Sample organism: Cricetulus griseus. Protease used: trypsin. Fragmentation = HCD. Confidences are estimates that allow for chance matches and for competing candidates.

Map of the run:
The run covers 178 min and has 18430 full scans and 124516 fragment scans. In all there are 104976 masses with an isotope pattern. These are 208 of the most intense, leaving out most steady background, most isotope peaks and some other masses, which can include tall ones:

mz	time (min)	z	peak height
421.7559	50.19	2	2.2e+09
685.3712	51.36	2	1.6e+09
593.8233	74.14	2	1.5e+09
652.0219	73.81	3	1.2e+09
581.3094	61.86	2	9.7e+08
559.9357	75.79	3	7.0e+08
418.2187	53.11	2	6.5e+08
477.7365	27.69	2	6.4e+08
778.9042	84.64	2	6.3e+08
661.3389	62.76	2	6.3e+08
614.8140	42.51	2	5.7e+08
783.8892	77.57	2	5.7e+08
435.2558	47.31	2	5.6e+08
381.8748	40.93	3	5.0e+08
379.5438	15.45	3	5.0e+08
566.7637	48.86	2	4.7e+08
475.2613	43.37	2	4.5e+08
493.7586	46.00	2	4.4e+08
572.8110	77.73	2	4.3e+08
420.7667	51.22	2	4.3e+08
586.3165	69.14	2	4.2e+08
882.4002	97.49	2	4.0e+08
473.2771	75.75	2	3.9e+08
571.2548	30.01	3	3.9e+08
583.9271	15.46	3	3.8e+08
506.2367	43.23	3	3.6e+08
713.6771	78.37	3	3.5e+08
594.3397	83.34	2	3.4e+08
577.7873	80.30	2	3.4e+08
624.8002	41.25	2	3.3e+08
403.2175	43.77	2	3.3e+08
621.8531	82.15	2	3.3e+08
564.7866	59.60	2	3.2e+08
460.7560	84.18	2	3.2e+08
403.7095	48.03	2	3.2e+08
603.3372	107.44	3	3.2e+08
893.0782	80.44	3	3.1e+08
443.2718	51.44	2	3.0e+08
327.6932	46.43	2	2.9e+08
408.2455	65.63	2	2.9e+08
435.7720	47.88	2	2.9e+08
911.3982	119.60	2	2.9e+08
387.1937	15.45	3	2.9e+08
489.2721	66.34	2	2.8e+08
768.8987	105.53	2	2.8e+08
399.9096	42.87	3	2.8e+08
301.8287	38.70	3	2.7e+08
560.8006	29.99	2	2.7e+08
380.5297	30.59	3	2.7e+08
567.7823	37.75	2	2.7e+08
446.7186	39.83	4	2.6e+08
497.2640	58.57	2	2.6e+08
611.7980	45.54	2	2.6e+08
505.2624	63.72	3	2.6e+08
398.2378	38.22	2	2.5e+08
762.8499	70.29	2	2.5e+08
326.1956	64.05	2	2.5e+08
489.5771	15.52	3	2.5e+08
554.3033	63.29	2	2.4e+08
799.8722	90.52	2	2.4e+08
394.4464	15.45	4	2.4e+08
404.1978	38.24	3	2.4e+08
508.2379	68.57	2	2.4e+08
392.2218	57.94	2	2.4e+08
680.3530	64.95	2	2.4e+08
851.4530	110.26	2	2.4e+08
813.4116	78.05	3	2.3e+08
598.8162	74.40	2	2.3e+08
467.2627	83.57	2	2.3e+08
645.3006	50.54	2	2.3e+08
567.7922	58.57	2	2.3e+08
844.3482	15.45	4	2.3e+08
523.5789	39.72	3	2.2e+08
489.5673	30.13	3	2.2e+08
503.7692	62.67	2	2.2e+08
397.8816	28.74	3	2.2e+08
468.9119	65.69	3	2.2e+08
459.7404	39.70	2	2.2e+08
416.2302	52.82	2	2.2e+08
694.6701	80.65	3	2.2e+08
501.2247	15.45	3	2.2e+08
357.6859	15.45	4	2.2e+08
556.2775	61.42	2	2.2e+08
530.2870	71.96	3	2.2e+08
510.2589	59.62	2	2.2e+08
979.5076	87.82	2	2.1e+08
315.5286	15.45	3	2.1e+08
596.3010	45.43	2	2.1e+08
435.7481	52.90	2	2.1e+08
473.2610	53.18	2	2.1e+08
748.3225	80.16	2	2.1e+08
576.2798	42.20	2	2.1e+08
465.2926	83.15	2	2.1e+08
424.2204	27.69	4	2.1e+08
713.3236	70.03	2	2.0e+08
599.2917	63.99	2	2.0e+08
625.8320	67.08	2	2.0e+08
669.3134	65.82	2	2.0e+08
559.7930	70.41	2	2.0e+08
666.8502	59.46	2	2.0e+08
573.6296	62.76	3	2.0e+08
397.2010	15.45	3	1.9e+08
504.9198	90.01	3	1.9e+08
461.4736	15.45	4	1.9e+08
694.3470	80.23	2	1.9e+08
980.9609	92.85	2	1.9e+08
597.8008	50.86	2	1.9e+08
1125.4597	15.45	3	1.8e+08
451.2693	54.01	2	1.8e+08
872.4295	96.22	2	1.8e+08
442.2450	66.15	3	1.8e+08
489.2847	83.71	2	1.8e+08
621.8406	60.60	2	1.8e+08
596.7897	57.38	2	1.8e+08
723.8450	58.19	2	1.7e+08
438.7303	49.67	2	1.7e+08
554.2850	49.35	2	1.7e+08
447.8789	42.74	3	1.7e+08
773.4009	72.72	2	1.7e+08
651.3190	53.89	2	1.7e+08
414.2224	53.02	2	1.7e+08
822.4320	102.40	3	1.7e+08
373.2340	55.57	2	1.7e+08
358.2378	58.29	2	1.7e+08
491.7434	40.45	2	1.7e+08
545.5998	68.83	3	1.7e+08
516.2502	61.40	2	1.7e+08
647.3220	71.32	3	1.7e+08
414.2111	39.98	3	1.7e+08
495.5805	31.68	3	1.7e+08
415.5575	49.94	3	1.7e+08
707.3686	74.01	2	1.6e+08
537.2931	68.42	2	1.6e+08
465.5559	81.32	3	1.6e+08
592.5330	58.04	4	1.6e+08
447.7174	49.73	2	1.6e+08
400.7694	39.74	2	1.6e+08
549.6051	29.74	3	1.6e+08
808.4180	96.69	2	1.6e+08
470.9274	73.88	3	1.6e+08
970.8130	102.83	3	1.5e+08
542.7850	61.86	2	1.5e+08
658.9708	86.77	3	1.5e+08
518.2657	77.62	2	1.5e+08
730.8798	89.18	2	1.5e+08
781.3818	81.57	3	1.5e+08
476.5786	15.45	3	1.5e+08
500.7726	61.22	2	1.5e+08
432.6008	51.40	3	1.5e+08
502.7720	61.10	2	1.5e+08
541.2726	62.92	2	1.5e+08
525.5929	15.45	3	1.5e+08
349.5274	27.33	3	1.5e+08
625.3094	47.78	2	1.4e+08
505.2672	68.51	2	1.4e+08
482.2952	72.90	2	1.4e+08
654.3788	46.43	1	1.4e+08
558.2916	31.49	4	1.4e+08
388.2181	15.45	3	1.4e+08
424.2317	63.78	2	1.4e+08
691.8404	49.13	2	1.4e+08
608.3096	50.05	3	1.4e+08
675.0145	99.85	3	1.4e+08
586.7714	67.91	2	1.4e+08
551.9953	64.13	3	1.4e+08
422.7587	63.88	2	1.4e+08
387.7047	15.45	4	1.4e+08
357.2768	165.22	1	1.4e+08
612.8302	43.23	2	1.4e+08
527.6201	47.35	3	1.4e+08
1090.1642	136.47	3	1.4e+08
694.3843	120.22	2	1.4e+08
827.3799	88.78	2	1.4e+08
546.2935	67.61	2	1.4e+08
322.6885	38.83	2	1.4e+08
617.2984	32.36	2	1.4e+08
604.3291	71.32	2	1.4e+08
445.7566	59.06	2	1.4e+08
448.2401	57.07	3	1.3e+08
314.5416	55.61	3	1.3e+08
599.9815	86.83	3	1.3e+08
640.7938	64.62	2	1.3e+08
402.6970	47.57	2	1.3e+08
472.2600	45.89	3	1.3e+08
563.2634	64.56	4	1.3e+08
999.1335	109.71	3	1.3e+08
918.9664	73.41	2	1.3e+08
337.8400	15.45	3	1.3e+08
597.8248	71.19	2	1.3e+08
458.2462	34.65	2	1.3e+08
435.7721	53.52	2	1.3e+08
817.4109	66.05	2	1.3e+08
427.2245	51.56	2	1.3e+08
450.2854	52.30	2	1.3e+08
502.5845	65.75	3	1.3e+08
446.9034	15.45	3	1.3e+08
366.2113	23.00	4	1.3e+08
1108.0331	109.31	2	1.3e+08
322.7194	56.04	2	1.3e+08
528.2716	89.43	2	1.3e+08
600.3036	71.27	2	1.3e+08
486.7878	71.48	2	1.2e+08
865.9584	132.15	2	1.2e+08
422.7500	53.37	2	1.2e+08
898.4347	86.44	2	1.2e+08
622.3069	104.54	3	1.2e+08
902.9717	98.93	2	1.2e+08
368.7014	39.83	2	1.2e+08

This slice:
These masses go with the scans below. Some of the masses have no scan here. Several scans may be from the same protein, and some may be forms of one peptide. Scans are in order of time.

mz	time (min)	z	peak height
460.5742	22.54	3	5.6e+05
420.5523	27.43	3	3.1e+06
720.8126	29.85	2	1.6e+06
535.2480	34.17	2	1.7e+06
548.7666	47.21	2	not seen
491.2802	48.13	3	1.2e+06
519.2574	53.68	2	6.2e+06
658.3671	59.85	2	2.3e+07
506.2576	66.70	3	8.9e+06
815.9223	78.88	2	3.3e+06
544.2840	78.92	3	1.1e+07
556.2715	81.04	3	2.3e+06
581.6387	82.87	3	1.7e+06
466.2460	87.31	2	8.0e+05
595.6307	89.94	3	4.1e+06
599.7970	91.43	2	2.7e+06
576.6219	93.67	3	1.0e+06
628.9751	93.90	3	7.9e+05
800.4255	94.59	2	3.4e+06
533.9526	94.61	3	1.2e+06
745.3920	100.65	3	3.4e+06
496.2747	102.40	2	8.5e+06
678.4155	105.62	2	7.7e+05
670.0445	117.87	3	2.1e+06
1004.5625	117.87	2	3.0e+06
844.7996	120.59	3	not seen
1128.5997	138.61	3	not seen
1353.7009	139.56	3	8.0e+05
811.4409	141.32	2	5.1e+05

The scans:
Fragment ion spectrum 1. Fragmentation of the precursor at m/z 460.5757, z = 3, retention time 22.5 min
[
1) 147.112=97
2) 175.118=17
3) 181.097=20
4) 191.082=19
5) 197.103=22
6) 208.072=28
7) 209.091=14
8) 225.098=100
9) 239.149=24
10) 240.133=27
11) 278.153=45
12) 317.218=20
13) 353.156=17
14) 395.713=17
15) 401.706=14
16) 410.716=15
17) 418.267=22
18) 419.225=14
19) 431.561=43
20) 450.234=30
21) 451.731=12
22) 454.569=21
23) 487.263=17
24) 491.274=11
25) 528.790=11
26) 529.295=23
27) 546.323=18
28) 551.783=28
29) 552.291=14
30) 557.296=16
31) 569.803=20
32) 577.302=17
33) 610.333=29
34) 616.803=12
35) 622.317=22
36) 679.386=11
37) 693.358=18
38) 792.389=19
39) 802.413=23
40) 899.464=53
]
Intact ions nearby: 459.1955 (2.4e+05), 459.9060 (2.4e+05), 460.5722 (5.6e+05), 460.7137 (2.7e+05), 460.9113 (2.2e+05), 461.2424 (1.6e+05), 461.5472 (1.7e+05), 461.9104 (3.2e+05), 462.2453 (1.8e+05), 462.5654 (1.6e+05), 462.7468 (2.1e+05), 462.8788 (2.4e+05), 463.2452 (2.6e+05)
Ions assigned:
147.112 → y1
278.153 → y2
577.302 → y5
802.413 → y7
401.706 → y7^2
899.464 → y8
450.234 → y8^2
431.561 → y11^3
225.098 → b2
353.156 → b3
487.263 → b9^2
551.783 → b10^2
569.803 → y10-NH3^2
197.103 → a2
454.569 → prec-H2O^3
491.274 → internal HQKP
622.317 → internal PPQGIE
Top candidate: SHQKPPQGIEMK (0.99)
From: Phosphoacetylglucosamine mutase (Pgm3, G3GTC9)

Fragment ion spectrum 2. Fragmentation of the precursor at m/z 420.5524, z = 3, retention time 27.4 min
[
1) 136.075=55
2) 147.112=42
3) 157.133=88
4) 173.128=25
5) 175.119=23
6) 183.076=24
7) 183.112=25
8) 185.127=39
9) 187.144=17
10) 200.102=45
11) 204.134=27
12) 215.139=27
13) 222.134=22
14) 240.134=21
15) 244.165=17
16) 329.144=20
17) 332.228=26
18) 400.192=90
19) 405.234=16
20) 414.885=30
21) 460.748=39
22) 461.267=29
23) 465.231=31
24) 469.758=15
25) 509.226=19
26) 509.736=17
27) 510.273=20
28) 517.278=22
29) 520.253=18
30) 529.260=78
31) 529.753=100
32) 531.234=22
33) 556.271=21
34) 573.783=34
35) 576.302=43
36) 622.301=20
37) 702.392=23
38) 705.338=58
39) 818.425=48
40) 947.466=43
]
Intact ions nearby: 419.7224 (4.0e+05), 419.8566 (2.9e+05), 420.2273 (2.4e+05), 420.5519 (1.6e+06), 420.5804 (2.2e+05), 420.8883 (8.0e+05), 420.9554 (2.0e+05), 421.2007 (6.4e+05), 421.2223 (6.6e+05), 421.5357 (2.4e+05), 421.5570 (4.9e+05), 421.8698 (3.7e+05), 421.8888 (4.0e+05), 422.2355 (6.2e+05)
Ions assigned:
147.112 → y1
204.134 → y2
332.228 → y3
461.267 → y4
576.302 → y5
705.338 → y6
818.425 → y7
947.466 → y8
573.783 → y10^2
185.127 → b2
222.134 → y4-H2O^2
465.231 → y8-H2O^2
529.260 → y9-H2O^2
529.753 → y9-NH3^2
520.253 → b9-NH3^2
157.133 → a2
200.102 → internal AQ
329.144 → internal AQE
Top candidate: LAQELEDEKGK (0.99)
From: Phosphoacetylglucosamine mutase (Pgm3, G3GTC9)

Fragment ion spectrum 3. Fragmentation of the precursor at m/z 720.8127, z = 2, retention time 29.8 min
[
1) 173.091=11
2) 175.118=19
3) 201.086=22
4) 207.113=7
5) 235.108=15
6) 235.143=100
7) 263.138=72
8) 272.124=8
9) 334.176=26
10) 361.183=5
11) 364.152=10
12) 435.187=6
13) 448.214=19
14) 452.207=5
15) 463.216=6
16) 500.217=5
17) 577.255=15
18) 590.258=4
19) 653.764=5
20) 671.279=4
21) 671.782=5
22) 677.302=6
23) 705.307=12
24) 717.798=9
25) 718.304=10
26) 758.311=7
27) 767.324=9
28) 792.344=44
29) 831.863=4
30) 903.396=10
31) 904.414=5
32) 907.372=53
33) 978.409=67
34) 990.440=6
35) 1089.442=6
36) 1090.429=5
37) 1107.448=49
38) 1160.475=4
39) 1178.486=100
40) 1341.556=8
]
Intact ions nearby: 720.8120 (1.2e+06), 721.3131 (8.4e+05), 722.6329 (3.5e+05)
Ions assigned:
175.118 → y1
361.183 → y3
448.214 → y4
577.255 → y5
705.307 → y6
792.344 → y7
907.372 → y8
978.409 → y9
1107.448 → y10
1178.486 → y11
1341.556 → y12
671.279 → y12^2
263.138 → b2
334.176 → b3
463.216 → b4
1089.442 → y10-H2O
1090.429 → y10-NH3
1160.475 → y11-H2O
718.304 → b7-H2O
235.143 → a2
173.091 → internal AE-CO
201.086 → internal AE
207.113 → internal YA-CO
235.108 → internal YA
272.124 → internal AEA
364.152 → internal YAE
435.187 → internal YAEA
671.782 → y12^2 isotope
Top candidate: VYAEADSQESADR (0.99)
From: Phosphoacetylglucosamine mutase (Pgm3, G3GTC9)

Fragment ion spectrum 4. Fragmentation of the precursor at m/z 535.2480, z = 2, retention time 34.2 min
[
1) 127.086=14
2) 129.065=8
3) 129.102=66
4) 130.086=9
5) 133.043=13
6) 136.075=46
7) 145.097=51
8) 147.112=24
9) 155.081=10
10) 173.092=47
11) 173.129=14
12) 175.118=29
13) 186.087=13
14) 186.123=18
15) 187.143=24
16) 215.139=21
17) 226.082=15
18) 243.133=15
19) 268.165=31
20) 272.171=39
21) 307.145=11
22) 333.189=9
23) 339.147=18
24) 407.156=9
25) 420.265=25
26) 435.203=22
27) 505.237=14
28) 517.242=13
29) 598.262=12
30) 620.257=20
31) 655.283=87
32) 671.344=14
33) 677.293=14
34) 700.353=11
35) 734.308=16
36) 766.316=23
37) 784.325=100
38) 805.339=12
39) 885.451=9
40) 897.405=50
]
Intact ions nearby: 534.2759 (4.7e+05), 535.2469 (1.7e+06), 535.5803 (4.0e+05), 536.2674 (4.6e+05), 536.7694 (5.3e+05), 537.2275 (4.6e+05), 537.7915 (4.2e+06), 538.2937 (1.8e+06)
Ions assigned:
147.112 → y1
435.203 → y3
598.262 → y4
655.283 → y5
784.325 → y6
897.405 → y7
173.092 → b2
129.102 → y1-H2O
130.086 → y1-NH3
766.316 → y6-H2O
155.081 → b2-H2O
268.165 → b3-H2O
145.097 → a2
187.143 → internal TI-CO
215.139 → internal TI
243.133 → internal IE
133.043 → immonium C(cam)
136.075 → immonium Y
Top candidate: ATIEGYC[+57.0215]QK (0.99)
From: Phosphoacetylglucosamine mutase (Pgm3, G3GTC9)

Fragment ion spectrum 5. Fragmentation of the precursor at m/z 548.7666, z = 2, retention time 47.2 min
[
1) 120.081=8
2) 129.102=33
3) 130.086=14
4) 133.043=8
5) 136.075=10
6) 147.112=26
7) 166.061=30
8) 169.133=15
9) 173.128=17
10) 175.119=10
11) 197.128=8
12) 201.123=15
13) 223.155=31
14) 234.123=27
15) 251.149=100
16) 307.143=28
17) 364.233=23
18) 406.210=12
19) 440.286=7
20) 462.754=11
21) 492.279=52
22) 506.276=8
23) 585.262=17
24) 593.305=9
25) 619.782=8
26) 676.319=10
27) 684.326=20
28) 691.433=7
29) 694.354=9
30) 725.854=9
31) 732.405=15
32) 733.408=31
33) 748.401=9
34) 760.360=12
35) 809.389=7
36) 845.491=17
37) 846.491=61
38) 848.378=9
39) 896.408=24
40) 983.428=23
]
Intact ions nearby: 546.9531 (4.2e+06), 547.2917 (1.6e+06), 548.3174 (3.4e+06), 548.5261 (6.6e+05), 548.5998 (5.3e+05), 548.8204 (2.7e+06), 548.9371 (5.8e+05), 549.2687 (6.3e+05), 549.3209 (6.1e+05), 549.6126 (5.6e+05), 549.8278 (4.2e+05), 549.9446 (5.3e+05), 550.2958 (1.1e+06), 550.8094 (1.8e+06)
Ions assigned:
175.119 → y1
506.276 → y4
593.305 → y5
694.354 → y6
809.389 → y7
896.408 → y8
983.428 → y9
201.123 → b2
173.128 → a2
Top candidate: LSSDTSLMSR (0.99)
From: Antigen peptide transporter 2 (I79_013187, G3HQT1)
Looks chimeric with: LHIVQVVC[+57.0215]K (2+, m/z 548.32): y1 147.112, b2 251.149, y2 307.143, b3 364.233, y3 406.210, y6 732.405, y7 845.491

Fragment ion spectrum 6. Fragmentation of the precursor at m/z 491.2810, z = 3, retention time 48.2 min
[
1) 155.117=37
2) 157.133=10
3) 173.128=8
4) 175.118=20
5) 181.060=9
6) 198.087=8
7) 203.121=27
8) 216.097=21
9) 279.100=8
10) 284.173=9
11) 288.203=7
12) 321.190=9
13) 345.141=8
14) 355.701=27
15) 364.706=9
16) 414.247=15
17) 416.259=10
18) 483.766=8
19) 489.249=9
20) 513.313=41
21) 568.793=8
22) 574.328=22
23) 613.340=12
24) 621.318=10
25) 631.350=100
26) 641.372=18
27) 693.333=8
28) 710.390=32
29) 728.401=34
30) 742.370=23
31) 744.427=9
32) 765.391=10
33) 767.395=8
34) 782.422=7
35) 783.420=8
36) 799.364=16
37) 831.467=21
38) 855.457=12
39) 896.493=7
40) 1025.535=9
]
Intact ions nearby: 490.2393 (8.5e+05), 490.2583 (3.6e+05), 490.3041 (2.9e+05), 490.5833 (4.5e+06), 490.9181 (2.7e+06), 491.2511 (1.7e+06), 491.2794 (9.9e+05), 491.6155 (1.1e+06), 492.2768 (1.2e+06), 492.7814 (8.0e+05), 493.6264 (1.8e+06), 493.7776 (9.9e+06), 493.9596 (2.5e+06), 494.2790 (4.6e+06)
Ions assigned:
175.118 → y1
288.203 → y2
416.259 → y4
574.328 → y6
631.350 → y7
744.427 → y8
831.467 → y9
414.247 → b4
513.313 → b5
641.372 → b6
321.190 → b6^2
728.401 → b7
364.706 → b7^2
613.340 → y7-H2O
710.390 → b7-H2O
355.701 → b7-H2O^2
198.087 → internal QS-H2O
216.097 → internal QS
Top candidate: RVASVQSLGGTGALR (0.99)
From: Aspartate aminotransferase (Got1, G3GZZ0)

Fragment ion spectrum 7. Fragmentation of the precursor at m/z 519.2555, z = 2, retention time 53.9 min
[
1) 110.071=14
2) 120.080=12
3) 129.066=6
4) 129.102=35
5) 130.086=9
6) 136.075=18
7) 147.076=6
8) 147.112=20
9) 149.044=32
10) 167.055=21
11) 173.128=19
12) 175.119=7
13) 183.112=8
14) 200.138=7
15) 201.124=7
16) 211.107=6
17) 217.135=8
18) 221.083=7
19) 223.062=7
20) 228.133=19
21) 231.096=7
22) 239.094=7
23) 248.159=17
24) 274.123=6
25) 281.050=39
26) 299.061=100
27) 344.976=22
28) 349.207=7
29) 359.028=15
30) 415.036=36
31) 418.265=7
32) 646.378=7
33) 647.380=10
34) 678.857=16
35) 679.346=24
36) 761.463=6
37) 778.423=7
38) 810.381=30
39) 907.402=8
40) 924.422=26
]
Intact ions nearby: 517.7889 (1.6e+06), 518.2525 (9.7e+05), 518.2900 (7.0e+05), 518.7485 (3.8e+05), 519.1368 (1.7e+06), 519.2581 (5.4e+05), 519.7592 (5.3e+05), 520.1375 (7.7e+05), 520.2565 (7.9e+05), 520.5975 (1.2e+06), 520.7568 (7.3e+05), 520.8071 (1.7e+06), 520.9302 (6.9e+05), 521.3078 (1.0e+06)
Ions assigned:
147.112 → y1
248.159 → y2
349.207 → y3
679.346 → y6
810.381 → y7
924.422 → y8
228.133 → b2
129.102 → y1-H2O
130.086 → y1-NH3
907.402 → y8-NH3
211.107 → b2-NH3
200.138 → a2
Top candidate: INMC[+57.0215]GLTTK (0.99)
From: Aspartate aminotransferase (Got1, G3GZZ0)

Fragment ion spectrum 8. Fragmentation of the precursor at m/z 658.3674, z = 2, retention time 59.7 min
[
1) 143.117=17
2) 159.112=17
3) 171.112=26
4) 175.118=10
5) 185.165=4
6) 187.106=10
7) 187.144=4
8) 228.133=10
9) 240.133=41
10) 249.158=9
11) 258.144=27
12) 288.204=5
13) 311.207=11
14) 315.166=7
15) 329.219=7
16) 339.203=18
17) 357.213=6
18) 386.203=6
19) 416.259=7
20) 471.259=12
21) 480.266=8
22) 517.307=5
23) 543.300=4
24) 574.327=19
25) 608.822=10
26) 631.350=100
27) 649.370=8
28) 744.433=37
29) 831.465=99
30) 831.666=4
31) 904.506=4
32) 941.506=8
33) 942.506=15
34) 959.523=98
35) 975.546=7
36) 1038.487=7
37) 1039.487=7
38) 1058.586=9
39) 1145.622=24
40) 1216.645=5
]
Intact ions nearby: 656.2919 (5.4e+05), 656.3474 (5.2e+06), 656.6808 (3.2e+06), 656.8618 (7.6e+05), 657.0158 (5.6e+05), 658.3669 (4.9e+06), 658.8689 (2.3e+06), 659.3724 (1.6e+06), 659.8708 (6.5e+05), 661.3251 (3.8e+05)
Compared with scan 6, this peptide measures about 156.10 Da lighter. The peaks in common include that scan's y1, y2, y4, y6, y7, y8 and y9. Shifted by that mass: scan 6's b4 to 258.144 (b3 here), b5 to 357.213 (b4 here).
Ions assigned:
175.118 → y1
288.204 → y2
416.259 → y4
517.307 → y5
574.327 → y6
631.350 → y7
744.433 → y8
831.465 → y9
959.523 → y10
480.266 → y10^2
1058.586 → y11
1145.622 → y12
171.112 → b2
258.144 → b3
357.213 → b4
941.506 → y10-H2O
471.259 → y10-H2O^2
240.133 → b3-H2O
339.203 → b4-H2O
143.117 → a2
329.219 → a4
159.112 → internal SV-CO
187.106 → internal SV
228.133 → internal VQ
315.166 → internal SVQ
386.203 → internal ASVQ
Top candidate: VASVQSLGGTGALR (0.99)
From: Aspartate aminotransferase (Got1, G3GZZ0)

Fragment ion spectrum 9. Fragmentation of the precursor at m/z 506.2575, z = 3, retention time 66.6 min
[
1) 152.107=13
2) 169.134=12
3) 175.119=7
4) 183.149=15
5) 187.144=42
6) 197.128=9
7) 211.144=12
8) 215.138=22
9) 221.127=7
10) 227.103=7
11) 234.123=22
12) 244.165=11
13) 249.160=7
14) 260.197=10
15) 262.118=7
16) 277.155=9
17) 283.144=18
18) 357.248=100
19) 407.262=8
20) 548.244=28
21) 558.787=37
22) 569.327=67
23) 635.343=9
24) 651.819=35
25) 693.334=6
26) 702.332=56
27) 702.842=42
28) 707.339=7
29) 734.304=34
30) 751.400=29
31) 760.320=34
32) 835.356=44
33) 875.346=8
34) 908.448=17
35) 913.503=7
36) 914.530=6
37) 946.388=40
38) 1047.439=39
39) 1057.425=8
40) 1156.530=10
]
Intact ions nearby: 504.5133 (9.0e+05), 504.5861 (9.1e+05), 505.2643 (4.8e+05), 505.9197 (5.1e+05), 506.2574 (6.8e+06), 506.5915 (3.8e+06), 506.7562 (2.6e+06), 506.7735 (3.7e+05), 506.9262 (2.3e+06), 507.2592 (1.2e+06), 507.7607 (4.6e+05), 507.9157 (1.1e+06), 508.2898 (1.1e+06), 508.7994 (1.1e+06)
Ions assigned:
260.197 → y2
357.248 → y3
569.327 → y5
558.787 → y9^2
651.819 → y11^2
215.138 → b2
693.334 → y12-H2O^2
197.128 → b2-H2O
187.144 → a2
183.149 → internal PL-CO
211.144 → internal PL
548.244 → internal DFRE
Top candidate: LTADFREDPDPLK (0.99)
From: Aspartate aminotransferase (Got1, G3GZZ0)

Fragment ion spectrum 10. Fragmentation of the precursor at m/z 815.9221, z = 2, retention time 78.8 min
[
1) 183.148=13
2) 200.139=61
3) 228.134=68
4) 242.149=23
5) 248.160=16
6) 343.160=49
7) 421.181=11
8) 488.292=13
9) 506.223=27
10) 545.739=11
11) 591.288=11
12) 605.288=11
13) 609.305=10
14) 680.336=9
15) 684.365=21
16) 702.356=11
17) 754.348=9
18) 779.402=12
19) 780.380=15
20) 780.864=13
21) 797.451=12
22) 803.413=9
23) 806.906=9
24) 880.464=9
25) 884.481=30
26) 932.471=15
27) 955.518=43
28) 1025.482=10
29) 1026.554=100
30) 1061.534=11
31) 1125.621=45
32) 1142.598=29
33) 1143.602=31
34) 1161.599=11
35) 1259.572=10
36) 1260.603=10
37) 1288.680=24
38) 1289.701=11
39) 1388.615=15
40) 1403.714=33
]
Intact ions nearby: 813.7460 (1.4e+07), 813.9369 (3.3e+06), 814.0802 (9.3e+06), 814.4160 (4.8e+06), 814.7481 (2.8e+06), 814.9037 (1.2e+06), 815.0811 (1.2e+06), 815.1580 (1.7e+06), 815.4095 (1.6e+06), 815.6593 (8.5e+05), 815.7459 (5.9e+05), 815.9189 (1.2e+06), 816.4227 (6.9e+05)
Ions assigned:
248.160 → y2
684.365 → y6
797.451 → y7
884.481 → y8
955.518 → y9
1026.554 → y10
1125.621 → y11
1288.680 → y12
1403.714 → y13
702.356 → y13^2
228.134 → b2
343.160 → b3
506.223 → b4
605.288 → b5
200.139 → a2
Top candidate: NLDYVAASIHEAVTK (0.99)
From: Aspartate aminotransferase (Got1, G3GZZ0)
Looks chimeric with: IQESFGDVYGIC[+57.0215]NK (2+, m/z 815.38): b2 242.149, y3 421.181, y5 591.288, y6 754.348, y11 1259.572, y12 1388.615

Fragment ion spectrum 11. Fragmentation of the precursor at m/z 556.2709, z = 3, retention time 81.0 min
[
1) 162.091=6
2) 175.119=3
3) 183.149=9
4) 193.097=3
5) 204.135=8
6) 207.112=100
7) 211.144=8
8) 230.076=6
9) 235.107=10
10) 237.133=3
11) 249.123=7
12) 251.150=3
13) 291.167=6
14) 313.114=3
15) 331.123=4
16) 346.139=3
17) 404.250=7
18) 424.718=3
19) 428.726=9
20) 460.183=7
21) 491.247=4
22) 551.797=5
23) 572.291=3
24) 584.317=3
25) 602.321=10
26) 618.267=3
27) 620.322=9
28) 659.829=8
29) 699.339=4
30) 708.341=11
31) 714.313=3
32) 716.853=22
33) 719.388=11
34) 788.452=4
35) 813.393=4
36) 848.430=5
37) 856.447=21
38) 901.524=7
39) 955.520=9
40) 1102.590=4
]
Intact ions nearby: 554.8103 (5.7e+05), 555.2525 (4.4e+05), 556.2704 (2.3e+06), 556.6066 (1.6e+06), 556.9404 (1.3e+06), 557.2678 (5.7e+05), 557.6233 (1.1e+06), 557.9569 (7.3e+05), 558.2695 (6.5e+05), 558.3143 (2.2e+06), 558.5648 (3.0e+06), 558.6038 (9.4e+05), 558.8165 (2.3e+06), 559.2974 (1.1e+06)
Ions assigned:
204.135 → y2
291.167 → y3
404.250 → y4
620.322 → y6
719.388 → y7
856.447 → y8
428.726 → y8^2
955.520 → y9
1102.590 → y10
551.797 → y10^2
602.321 → y11^2
659.829 → y12^2
716.853 → y13^2
235.107 → b2
708.341 → y13-NH3^2
207.112 → a2
230.076 → internal ND
237.133 → internal VH
249.123 → internal TF
313.114 → internal NDT-H2O
331.123 → internal NDT
Top candidate: SFNDTFVHVTDLSGK (0.99)
From: Small ribosomal subunit protein uS11 (RPS14, P62265)

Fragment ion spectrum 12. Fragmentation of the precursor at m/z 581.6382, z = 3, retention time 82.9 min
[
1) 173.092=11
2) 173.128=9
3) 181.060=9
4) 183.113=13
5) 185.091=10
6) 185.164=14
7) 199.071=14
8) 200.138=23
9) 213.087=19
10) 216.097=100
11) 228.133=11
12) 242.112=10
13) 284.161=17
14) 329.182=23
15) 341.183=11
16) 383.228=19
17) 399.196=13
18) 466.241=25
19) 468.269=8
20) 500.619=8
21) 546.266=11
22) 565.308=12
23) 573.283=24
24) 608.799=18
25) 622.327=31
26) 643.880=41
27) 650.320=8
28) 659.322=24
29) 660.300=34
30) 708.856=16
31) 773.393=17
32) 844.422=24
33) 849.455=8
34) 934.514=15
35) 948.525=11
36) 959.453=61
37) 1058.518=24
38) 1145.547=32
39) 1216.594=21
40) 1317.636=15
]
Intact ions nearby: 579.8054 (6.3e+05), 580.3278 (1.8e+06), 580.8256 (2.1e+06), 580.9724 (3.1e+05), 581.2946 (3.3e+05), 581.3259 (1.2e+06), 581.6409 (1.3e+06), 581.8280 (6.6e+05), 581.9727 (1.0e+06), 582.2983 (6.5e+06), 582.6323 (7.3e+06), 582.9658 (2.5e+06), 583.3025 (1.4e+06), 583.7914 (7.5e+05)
Ions assigned:
466.241 → y4
565.308 → y5
622.327 → y6
849.455 → y8
948.525 → y9
643.880 → y12^2
Top candidate: EDPDPLKVNLGVGAYR (0.90)
From: Aspartate aminotransferase (Got1, G3GZZ0)

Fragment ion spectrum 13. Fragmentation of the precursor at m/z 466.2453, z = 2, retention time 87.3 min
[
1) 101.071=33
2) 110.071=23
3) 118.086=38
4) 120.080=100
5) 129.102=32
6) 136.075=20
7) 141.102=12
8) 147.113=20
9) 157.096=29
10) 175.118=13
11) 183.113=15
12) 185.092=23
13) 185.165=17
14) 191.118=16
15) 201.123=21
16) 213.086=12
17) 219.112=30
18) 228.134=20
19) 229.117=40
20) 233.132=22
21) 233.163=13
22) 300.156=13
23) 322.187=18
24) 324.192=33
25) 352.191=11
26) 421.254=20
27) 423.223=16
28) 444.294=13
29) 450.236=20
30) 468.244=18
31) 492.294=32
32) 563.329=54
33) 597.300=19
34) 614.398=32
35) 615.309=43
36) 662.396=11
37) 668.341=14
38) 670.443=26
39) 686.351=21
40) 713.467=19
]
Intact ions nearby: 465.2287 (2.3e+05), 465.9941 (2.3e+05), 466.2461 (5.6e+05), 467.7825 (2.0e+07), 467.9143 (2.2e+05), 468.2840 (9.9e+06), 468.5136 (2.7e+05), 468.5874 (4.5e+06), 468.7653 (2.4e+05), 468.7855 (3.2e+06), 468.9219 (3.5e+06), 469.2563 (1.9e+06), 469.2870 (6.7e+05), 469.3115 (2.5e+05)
Ions assigned:
118.086 → y1
563.329 → y5
185.092 → b2
468.244 → b5
615.309 → b6
686.351 → b7
228.134 → y2-H2O
229.117 → y2-NH3
300.156 → y3-NH3
450.236 → b5-H2O
597.300 → b6-H2O
668.341 → b7-H2O
157.096 → a2
191.118 → internal FA-CO
219.112 → internal FA
101.071 → immonium Q
120.080 → immonium F
Top candidate: SPPSVFAQV (0.99)
From: Aspartate aminotransferase (Got1, G3GZZ0)

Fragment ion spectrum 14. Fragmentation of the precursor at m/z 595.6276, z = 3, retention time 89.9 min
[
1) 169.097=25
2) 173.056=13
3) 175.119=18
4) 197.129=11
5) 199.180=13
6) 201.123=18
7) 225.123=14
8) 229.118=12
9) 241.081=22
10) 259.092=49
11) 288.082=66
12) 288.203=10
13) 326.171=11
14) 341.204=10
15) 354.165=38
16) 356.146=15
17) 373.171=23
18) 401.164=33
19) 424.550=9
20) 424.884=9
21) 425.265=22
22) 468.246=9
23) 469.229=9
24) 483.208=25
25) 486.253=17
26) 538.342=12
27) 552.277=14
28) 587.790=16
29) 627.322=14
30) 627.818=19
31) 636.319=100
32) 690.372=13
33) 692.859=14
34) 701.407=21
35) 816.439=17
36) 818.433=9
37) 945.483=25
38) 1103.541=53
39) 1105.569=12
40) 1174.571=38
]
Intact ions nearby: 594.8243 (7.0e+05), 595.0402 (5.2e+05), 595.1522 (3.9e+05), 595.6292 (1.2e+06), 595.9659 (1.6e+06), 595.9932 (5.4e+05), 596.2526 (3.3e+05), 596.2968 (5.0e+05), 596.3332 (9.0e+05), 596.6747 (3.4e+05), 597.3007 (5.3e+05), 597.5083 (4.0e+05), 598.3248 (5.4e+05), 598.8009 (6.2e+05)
Ions assigned:
175.119 → y1
288.203 → y2
425.265 → y3
538.342 → y4
701.407 → y5
816.439 → y6
945.483 → y7
1103.541 → y9
552.277 → y9^2
1174.571 → y10
587.790 → y10^2
636.319 → y11^2
692.859 → y12^2
173.056 → b2
288.082 → b3
401.164 → b4
627.322 → y11-H2O^2
627.818 → y11-NH3^2
373.171 → a4
169.097 → internal PA
201.123 → internal DL-CO
229.118 → internal DL
Top candidate: GDDLLPAGTEDYIHIR (0.99)
From: Eukaryotic translation initiation factor 1 (Eif1, G3HLU5)

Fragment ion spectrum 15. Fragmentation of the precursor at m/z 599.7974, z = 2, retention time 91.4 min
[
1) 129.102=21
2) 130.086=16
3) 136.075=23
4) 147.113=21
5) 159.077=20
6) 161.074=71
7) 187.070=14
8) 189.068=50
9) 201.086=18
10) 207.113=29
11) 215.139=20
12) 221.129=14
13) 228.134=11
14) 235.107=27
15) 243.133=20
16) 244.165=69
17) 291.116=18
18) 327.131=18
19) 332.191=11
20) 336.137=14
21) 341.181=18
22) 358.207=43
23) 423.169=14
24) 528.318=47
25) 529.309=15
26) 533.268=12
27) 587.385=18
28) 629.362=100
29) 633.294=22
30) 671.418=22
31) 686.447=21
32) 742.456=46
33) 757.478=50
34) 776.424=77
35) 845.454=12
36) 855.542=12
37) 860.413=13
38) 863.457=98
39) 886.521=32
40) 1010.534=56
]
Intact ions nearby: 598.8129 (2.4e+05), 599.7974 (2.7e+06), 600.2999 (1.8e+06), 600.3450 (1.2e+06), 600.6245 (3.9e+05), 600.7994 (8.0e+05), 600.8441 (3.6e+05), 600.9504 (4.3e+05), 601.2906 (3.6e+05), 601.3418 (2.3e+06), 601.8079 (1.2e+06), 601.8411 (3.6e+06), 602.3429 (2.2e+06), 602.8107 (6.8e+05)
Ions assigned:
147.113 → y1
244.165 → y2
358.207 → y3
528.318 → y5
629.362 → y6
776.424 → y7
863.457 → y8
1010.534 → y9
189.068 → b2
336.137 → b3
423.169 → b4
129.102 → y1-H2O
130.086 → y1-NH3
341.181 → y3-NH3
845.454 → y8-H2O
161.074 → a2
159.077 → internal TG
207.113 → internal FS-CO
228.134 → internal LN
235.107 → internal FS
Top candidate: GMFSFTGLNPK (0.99)
From: Aspartate aminotransferase (Got1, G3GZZ0)

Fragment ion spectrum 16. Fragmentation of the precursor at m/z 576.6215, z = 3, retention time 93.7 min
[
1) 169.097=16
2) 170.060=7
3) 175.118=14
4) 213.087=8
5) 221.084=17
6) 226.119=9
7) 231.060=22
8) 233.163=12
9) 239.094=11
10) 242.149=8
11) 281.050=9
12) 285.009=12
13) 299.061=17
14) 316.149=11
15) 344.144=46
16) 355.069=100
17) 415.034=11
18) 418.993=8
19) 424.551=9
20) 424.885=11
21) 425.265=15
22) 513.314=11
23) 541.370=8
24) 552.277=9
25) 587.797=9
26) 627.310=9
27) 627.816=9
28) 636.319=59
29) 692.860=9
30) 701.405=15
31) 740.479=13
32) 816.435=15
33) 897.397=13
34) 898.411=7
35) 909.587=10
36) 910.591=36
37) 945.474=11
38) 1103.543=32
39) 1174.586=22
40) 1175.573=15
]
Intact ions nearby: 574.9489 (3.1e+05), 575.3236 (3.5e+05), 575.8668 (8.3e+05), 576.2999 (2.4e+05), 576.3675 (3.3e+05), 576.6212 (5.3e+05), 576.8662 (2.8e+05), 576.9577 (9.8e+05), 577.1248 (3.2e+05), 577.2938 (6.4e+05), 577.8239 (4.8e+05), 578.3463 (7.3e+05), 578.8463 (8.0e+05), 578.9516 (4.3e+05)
Against scan 14, the neutral mass is about 57.02 Da lighter. Recurring here: scan 14's y6, y7, y9, y9^2, y10, y10^2, y11^2 and y12^2. Moved by the same mass: that scan's b3 to 231.060 (b2 here), b4 to 344.144 (b3 here).
Ions assigned:
175.118 → y1
425.265 → y3
701.405 → y5
816.435 → y6
945.474 → y7
1103.543 → y9
552.277 → y9^2
1174.586 → y10
587.797 → y10^2
636.319 → y11^2
692.860 → y12^2
231.060 → b2
344.144 → b3
627.310 → y11-H2O^2
316.149 → a3
169.097 → internal PA
226.119 → internal PAG
627.816 → y11-H2O^2 isotope
Top candidate: DDLLPAGTEDYIHIR (0.99)
From: Eukaryotic translation initiation factor 1 (Eif1, G3HLU5)

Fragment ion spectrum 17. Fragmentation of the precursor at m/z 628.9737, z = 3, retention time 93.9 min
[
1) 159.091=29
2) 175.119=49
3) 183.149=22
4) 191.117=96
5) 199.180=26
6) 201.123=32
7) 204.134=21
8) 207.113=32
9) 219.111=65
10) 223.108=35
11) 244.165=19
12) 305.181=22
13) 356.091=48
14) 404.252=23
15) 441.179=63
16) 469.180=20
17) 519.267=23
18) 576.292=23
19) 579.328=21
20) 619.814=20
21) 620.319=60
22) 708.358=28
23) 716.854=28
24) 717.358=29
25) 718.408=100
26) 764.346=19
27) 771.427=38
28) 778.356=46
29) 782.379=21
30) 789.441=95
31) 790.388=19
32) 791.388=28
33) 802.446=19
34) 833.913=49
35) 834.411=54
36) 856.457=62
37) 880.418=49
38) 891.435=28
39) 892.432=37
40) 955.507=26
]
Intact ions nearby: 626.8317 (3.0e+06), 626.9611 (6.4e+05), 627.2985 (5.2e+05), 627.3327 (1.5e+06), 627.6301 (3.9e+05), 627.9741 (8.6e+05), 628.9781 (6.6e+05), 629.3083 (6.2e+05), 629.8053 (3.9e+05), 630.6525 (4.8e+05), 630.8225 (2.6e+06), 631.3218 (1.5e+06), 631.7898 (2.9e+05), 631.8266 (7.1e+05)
Compared with scan 11, the neutral mass is about 218.11 Da heavier. Shared peaks include scan 11's y2, y4, y6, y8, y9 and y13^2.
Ions assigned:
204.134 → y2
404.252 → y4
519.267 → y5
620.319 → y6
856.457 → y8
955.507 → y9
716.854 → y13^2
790.388 → y14^2
833.913 → y15^2
219.111 → b2
708.358 → y13-NH3^2
191.117 → a2
717.358 → y13^2 isotope
834.411 → y15^2 isotope
Top candidate: FASFNDTFVHVTDLSGK (0.99)
From: Small ribosomal subunit protein uS11 (RPS14, P62265)

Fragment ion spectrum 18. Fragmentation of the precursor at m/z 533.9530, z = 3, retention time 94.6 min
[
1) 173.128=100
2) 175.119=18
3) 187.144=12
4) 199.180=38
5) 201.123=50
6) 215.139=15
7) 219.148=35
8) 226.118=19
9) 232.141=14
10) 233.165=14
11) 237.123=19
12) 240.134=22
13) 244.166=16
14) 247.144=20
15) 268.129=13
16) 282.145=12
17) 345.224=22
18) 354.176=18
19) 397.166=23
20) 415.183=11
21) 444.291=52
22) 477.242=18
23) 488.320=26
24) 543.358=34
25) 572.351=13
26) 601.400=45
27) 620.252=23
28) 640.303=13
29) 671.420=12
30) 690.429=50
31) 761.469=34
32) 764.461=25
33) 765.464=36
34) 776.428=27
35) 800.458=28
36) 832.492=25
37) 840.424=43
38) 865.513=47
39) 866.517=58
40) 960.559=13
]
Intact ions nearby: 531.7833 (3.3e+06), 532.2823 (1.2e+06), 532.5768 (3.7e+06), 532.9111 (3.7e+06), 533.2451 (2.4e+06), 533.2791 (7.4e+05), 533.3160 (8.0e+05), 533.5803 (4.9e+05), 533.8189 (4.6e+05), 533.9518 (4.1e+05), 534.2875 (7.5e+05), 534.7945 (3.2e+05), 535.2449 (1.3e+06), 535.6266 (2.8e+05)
Ions assigned:
175.119 → y1
232.141 → y2
345.224 → y3
444.291 → y4
543.358 → y5
690.429 → y6
761.469 → y7
832.492 → y8
960.559 → y9
415.183 → b4
640.303 → b6
282.145 → b3-H2O
397.166 → b4-H2O
354.176 → internal PQQ
Top candidate: EAVDPQQAAFVVIGR (0.99)
From: Phosphoacetylglucosamine mutase (Pgm3, G3GTC9)

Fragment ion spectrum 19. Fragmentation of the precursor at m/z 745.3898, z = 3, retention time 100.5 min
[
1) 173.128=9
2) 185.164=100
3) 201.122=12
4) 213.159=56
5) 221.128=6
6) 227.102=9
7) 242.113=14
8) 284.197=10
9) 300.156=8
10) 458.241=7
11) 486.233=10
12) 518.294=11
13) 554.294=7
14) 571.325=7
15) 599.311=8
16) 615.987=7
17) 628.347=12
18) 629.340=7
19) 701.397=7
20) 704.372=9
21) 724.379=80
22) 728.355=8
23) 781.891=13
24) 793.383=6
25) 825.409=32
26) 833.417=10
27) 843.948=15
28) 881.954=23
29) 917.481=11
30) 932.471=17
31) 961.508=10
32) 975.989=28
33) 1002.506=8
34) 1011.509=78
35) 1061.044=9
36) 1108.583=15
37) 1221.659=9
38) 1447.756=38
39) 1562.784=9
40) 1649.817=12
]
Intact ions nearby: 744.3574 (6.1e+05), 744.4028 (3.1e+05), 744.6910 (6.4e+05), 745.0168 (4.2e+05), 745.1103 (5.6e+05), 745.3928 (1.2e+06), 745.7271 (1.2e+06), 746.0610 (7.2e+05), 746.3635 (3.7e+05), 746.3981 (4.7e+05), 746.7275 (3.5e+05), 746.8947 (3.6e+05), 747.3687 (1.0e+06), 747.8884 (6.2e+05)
Ions assigned:
518.294 → y5
704.372 → y6
833.417 → y7
961.508 → y8
1108.583 → y9
1221.659 → y10
1447.756 → y12
724.379 → y12^2
1562.784 → y13
781.891 → y13^2
1649.817 → y14
825.409 → y14^2
881.954 → y15^2
932.471 → y16^2
975.989 → y17^2
1011.509 → y18^2
1061.044 → y19^2
213.159 → b2
284.197 → b3
1002.506 → y18-H2O^2
185.164 → a2
173.128 → internal LS-CO
201.122 → internal LS
227.102 → internal PE
Top candidate: IVASTLSDPELFKEWTGNVK (0.99)
From: Aspartate aminotransferase (Got1, G3GZZ0)

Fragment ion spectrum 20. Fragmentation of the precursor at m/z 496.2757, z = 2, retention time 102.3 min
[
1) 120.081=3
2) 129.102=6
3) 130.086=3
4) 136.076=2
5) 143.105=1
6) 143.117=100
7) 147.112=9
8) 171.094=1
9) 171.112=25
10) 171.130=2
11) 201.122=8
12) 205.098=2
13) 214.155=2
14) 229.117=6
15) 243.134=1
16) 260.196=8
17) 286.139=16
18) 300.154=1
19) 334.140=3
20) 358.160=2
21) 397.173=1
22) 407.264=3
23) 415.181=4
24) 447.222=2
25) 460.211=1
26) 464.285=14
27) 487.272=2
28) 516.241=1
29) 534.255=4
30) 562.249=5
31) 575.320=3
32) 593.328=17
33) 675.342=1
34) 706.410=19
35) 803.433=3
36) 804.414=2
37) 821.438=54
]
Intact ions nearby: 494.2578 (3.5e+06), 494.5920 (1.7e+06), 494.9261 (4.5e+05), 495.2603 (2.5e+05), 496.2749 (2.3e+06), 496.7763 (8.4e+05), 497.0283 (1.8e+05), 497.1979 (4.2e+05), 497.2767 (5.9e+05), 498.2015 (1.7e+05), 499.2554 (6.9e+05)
Ions assigned:
147.112 → y1
260.196 → y2
407.264 → y3
464.285 → y4
593.328 → y5
706.410 → y6
821.438 → y7
171.112 → b2
286.139 → b3
129.102 → y1-H2O
130.086 → y1-NH3
575.320 → y5-H2O
803.433 → y7-H2O
804.414 → y7-NH3
143.117 → a2
487.272 → prec-H2O^2
201.122 → internal LD-CO
205.098 → internal GF
229.117 → internal LD
243.134 → internal LE
300.154 → internal LEG
334.140 → internal EGF
358.160 → internal DLE
415.181 → internal DLEG
447.222 → internal LEGF
120.081 → immonium F
Top candidate: GLDLEGFLK (0.99)
From: Aspartate aminotransferase (Got1, G3GZZ0)

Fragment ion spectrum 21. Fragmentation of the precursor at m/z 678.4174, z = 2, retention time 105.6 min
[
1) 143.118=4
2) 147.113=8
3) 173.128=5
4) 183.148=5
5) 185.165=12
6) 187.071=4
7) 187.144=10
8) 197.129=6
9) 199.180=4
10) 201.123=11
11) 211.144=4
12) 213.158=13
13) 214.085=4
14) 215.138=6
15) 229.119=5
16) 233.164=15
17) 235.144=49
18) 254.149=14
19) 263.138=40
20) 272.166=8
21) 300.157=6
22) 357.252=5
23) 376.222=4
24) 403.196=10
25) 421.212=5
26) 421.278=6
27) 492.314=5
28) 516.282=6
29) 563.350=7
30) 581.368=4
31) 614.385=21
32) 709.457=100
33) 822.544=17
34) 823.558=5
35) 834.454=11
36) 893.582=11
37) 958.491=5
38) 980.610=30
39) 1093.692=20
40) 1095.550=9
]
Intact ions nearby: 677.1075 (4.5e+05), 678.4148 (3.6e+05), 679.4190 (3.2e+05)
Ions assigned:
147.113 → y1
709.457 → y7
822.544 → y8
893.582 → y9
980.610 → y10
1093.692 → y11
263.138 → b2
376.222 → b3
201.123 → y2-NH3
516.282 → b5-H2O
235.144 → a2
183.148 → internal IP-CO
185.165 → internal VI-CO
211.144 → internal IP
213.158 → internal VI
421.278 → internal IPPI
492.314 → internal PPILA
563.350 → internal PPILAA
Top candidate: YVISAIPPILAAK (0.99)
From: Amine oxidase (LOC100760815, A0A9J7GLQ8)

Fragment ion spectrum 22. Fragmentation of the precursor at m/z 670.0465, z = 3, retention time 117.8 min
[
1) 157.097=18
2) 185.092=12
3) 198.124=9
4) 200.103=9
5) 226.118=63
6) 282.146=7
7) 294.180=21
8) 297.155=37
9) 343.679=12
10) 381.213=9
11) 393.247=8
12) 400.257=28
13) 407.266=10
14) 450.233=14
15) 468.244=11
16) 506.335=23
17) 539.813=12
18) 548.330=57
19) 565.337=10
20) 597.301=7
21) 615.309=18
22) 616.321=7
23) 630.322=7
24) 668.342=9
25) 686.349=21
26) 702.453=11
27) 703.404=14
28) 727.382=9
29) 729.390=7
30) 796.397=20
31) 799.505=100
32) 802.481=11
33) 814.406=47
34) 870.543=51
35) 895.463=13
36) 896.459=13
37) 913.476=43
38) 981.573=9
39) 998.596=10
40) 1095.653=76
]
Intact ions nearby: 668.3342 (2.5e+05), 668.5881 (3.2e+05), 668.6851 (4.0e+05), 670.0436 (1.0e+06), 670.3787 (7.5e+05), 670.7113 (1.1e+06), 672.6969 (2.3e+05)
Compared with scan 13, the neutral mass is about 1076.64 Da heavier. Shared peaks include scan 13's b2, b5, b6 and b7.
Ions assigned:
294.180 → y2
393.247 → y3
506.335 → y4
702.453 → y6
799.505 → y7
400.257 → y7^2
870.543 → y8
998.596 → y9
1095.653 → y10
548.330 → y10^2
185.092 → b2
282.146 → b3
468.244 → b5
615.309 → b6
686.349 → b7
814.406 → b8
913.476 → b9
981.573 → y9-NH3
539.813 → y10-NH3^2
450.233 → b5-H2O
597.301 → b6-H2O
668.342 → b7-H2O
796.397 → b8-H2O
895.463 → b9-H2O
157.097 → a2
198.124 → internal PQ-CO
200.103 → internal AQ
226.118 → internal PQ
297.155 → internal PQA
381.213 → internal PPSV
407.266 → internal PPVL
630.322 → internal PSVFAQ
896.459 → b9-H2O isotope
Top candidate: SPPSVFAQVPQAPPVLVFK (0.99)
From: Aspartate aminotransferase (Got1, G3GZZ0)

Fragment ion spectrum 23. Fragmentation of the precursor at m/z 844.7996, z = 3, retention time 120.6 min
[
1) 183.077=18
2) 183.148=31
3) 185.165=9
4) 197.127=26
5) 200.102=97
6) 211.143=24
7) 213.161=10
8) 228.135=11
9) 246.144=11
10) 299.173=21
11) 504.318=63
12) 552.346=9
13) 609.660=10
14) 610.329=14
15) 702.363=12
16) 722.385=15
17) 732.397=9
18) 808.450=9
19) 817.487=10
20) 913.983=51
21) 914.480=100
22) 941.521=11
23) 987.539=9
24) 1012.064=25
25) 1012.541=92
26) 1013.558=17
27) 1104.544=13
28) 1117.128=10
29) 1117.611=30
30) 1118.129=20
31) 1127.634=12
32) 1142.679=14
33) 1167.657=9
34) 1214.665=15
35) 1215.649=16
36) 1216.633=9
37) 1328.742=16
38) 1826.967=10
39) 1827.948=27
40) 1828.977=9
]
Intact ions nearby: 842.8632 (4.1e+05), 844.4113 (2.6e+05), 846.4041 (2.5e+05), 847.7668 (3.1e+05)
Ions assigned:
941.521 → y8
1127.634 → y10
1214.665 → y11
1826.967 → y17
913.983 → y17^2
1012.064 → y19^2
1117.128 → y21^2
200.102 → b2
299.173 → b3
183.077 → b2-NH3
987.539 → b10-NH3
504.318 → internal PIPVP
914.480 → y17^2 isotope
Top candidate: AQVPIPVPDSSILSSVSQHLSTLR selected as M+1 (0.85); alternatively AQVPIPVPDSSILSSVSQ[+0.9840]HLSTLR (0.05)
From: Amine oxidase (LOC100760815, A0A9J7GLQ8)

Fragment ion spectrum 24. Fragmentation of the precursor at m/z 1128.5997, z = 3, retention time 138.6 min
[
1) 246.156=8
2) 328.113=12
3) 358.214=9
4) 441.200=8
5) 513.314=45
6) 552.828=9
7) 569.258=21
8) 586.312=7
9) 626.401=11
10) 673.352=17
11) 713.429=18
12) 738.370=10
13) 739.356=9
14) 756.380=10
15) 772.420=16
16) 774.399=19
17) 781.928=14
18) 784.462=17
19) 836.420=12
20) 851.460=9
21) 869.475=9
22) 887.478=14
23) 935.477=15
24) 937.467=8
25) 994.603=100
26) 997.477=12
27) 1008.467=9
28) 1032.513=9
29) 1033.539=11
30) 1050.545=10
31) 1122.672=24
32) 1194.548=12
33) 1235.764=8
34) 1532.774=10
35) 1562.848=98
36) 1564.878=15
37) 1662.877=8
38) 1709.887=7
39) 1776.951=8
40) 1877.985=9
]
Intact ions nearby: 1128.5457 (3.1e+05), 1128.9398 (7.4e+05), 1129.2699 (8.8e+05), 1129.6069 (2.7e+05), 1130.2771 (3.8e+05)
Ions assigned:
246.156 → y2
513.314 → y5
626.401 → y6
713.429 → y7
784.462 → y8
994.603 → y10
1122.672 → y11
1562.848 → y15
781.928 → y15^2
1776.951 → y17
1877.985 → y18
774.399 → b8
887.478 → b9
1050.545 → b10
552.828 → y11-H2O^2
756.380 → b8-H2O
869.475 → b9-H2O
328.113 → internal PDD
358.214 → internal PIF
441.200 → internal PDDI
569.258 → internal PDDIQ
673.352 → internal PIFVTD
Top candidate: STISASNLIYPIFVTDVPDDIQPIASLPGIAR (0.90)
From: Delta-aminolevulinic acid dehydratase (Alad, G3HHZ9)

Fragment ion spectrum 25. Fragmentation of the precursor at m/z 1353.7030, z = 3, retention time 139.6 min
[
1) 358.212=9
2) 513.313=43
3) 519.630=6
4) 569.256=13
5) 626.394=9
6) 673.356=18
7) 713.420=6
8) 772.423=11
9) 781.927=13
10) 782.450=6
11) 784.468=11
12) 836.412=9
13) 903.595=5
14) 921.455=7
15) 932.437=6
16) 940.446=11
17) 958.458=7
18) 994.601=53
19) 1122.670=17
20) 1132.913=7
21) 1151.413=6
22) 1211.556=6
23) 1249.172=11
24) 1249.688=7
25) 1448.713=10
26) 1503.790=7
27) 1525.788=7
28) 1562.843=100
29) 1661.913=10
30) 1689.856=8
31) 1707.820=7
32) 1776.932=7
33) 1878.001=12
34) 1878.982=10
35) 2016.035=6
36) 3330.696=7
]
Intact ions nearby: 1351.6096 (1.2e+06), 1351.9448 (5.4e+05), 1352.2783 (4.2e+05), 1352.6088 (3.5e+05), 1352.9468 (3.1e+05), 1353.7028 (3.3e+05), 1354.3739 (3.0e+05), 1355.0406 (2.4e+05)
Ions assigned:
513.313 → y5
626.394 → y6
713.420 → y7
784.468 → y8
994.601 → y10
1122.670 → y11
1562.843 → y15
781.927 → y15^2
1661.913 → y16
1776.932 → y17
1878.001 → y18
1249.172 → y23^2
1448.713 → b14
958.458 → b9-H2O
1707.820 → b16-NH3
358.212 → internal PIF
569.256 → internal PDDIQ
673.356 → internal PIFVTD
Top candidate: TWQTSASTISASNLIYPIFVTDVPDDIQPIASLPGIAR selected as M+1 (0.85)
From: Delta-aminolevulinic acid dehydratase (Alad, G3HHZ9)

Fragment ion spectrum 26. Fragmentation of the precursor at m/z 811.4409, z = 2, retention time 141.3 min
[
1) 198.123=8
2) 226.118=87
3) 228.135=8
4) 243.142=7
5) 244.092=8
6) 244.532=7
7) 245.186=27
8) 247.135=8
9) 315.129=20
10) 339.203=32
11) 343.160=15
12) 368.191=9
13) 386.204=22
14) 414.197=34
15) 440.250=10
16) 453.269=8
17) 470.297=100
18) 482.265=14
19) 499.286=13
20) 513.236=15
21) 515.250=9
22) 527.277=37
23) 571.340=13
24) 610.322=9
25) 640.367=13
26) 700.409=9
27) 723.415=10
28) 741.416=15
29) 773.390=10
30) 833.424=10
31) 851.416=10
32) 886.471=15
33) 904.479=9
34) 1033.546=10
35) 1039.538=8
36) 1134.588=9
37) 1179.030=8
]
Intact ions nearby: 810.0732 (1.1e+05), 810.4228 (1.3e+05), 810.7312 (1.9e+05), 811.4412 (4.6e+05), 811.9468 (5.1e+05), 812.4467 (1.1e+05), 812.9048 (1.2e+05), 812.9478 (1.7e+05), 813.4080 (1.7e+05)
Ions assigned:
245.186 → y2
470.297 → y4
571.340 → y5
315.129 → b4
414.197 → b5
527.277 → b6
640.367 → b7
741.416 → b8
904.479 → b9
453.269 → y4-NH3
700.409 → y6-H2O
886.471 → b9-H2O
1033.546 → b10-H2O
1134.588 → b11-H2O
386.204 → a5
499.286 → a6
198.123 → internal PQ-CO
226.118 → internal PQ
244.092 → internal GAD
339.203 → internal PQL
343.160 → internal GADV
440.250 → internal TPQL
513.236 → internal TYFT
Top candidate: AGADVIITYFTPQLL (0.99)
From: Delta-aminolevulinic acid dehydratase (Alad, G3HHZ9)

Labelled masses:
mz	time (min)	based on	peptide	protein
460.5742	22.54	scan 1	SHQKPPQGIEMK	Pgm3
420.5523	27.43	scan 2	LAQELEDEKGK	Pgm3
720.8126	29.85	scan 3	VYAEADSQESADR	Pgm3
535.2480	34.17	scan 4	ATIEGYC[+57.0215]QK	Pgm3
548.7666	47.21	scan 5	LSSDTSLMSR	Antigen peptide transporter 2 (G3HQT1)
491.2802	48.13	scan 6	RVASVQSLGGTGALR	Got1
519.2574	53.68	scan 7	INMC[+57.0215]GLTTK	Got1
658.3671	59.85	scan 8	VASVQSLGGTGALR	Got1
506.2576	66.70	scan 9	LTADFREDPDPLK	Got1
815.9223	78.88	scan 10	NLDYVAASIHEAVTK	Got1
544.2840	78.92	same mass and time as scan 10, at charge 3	NLDYVAASIHEAVTK	Got1
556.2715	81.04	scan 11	SFNDTFVHVTDLSGK	RPS14
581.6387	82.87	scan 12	EDPDPLKVNLGVGAYR	Got1
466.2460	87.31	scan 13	SPPSVFAQV	Got1
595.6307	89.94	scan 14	GDDLLPAGTEDYIHIR	Eif1
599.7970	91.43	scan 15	GMFSFTGLNPK	Got1
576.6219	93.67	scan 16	DDLLPAGTEDYIHIR	Eif1
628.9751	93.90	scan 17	FASFNDTFVHVTDLSGK	RPS14
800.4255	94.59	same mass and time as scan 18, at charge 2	EAVDPQQAAFVVIGR	Pgm3
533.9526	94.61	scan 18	EAVDPQQAAFVVIGR	Pgm3
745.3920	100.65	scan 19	IVASTLSDPELFKEWTGNVK	Got1
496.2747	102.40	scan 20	GLDLEGFLK	Got1
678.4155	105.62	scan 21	YVISAIPPILAAK	Amine oxidase (A0A9J7GLQ8)
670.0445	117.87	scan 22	SPPSVFAQVPQAPPVLVFK	Got1
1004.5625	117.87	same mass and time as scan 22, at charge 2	SPPSVFAQVPQAPPVLVFK	Got1
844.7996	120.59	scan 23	AQVPIPVPDSSILSSVSQHLSTLR selected as M+1	Amine oxidase (A0A9J7GLQ8)
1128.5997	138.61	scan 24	STISASNLIYPIFVTDVPDDIQPIASLPGIAR	Alad
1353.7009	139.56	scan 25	TWQTSASTISASNLIYPIFVTDVPDDIQPIASLPGIAR selected as M+1	Alad
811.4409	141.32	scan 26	AGADVIITYFTPQLL	Alad

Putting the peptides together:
- Scans 1, 2, 3, 4 and 18: 5 peptides of Phosphoacetylglucosamine mutase (Pgm3, G3GTC9). These scans cover residues 113-127, 178-186, 256-267, 390-400 and 506-518 of its 542 residues.
- Scans 6, 7, 8, 9, 10, 12, 13, 15, 19, 20 and 22: 11 peptides of Aspartate aminotransferase (Got1, G3GZZ0). These scans cover residues 2-42, 100-114, 168-176, 306-325, 359-369 and 388-411 of its 413 residues.
- Scans 11 and 17: 2 peptides of Small ribosomal subunit protein uS11 (RPS14, P62265). These scans cover residues 34-50 of its 151 residues.
- Scans 14 and 16: 2 peptides of Eukaryotic translation initiation factor 1 (Eif1, G3HLU5). These scans cover residues 19-34 of its 113 residues.
- Scans 21 and 23: 2 peptides of Amine oxidase (LOC100760815, A0A9J7GLQ8). These scans cover residues 114-137 and 644-656 of its 903 residues.
- Scans 24, 25 and 26: 3 peptides of Delta-aminolevulinic acid dehydratase (Alad, G3HHZ9). These scans cover residues 18-55 and 310-324 of its 330 residues.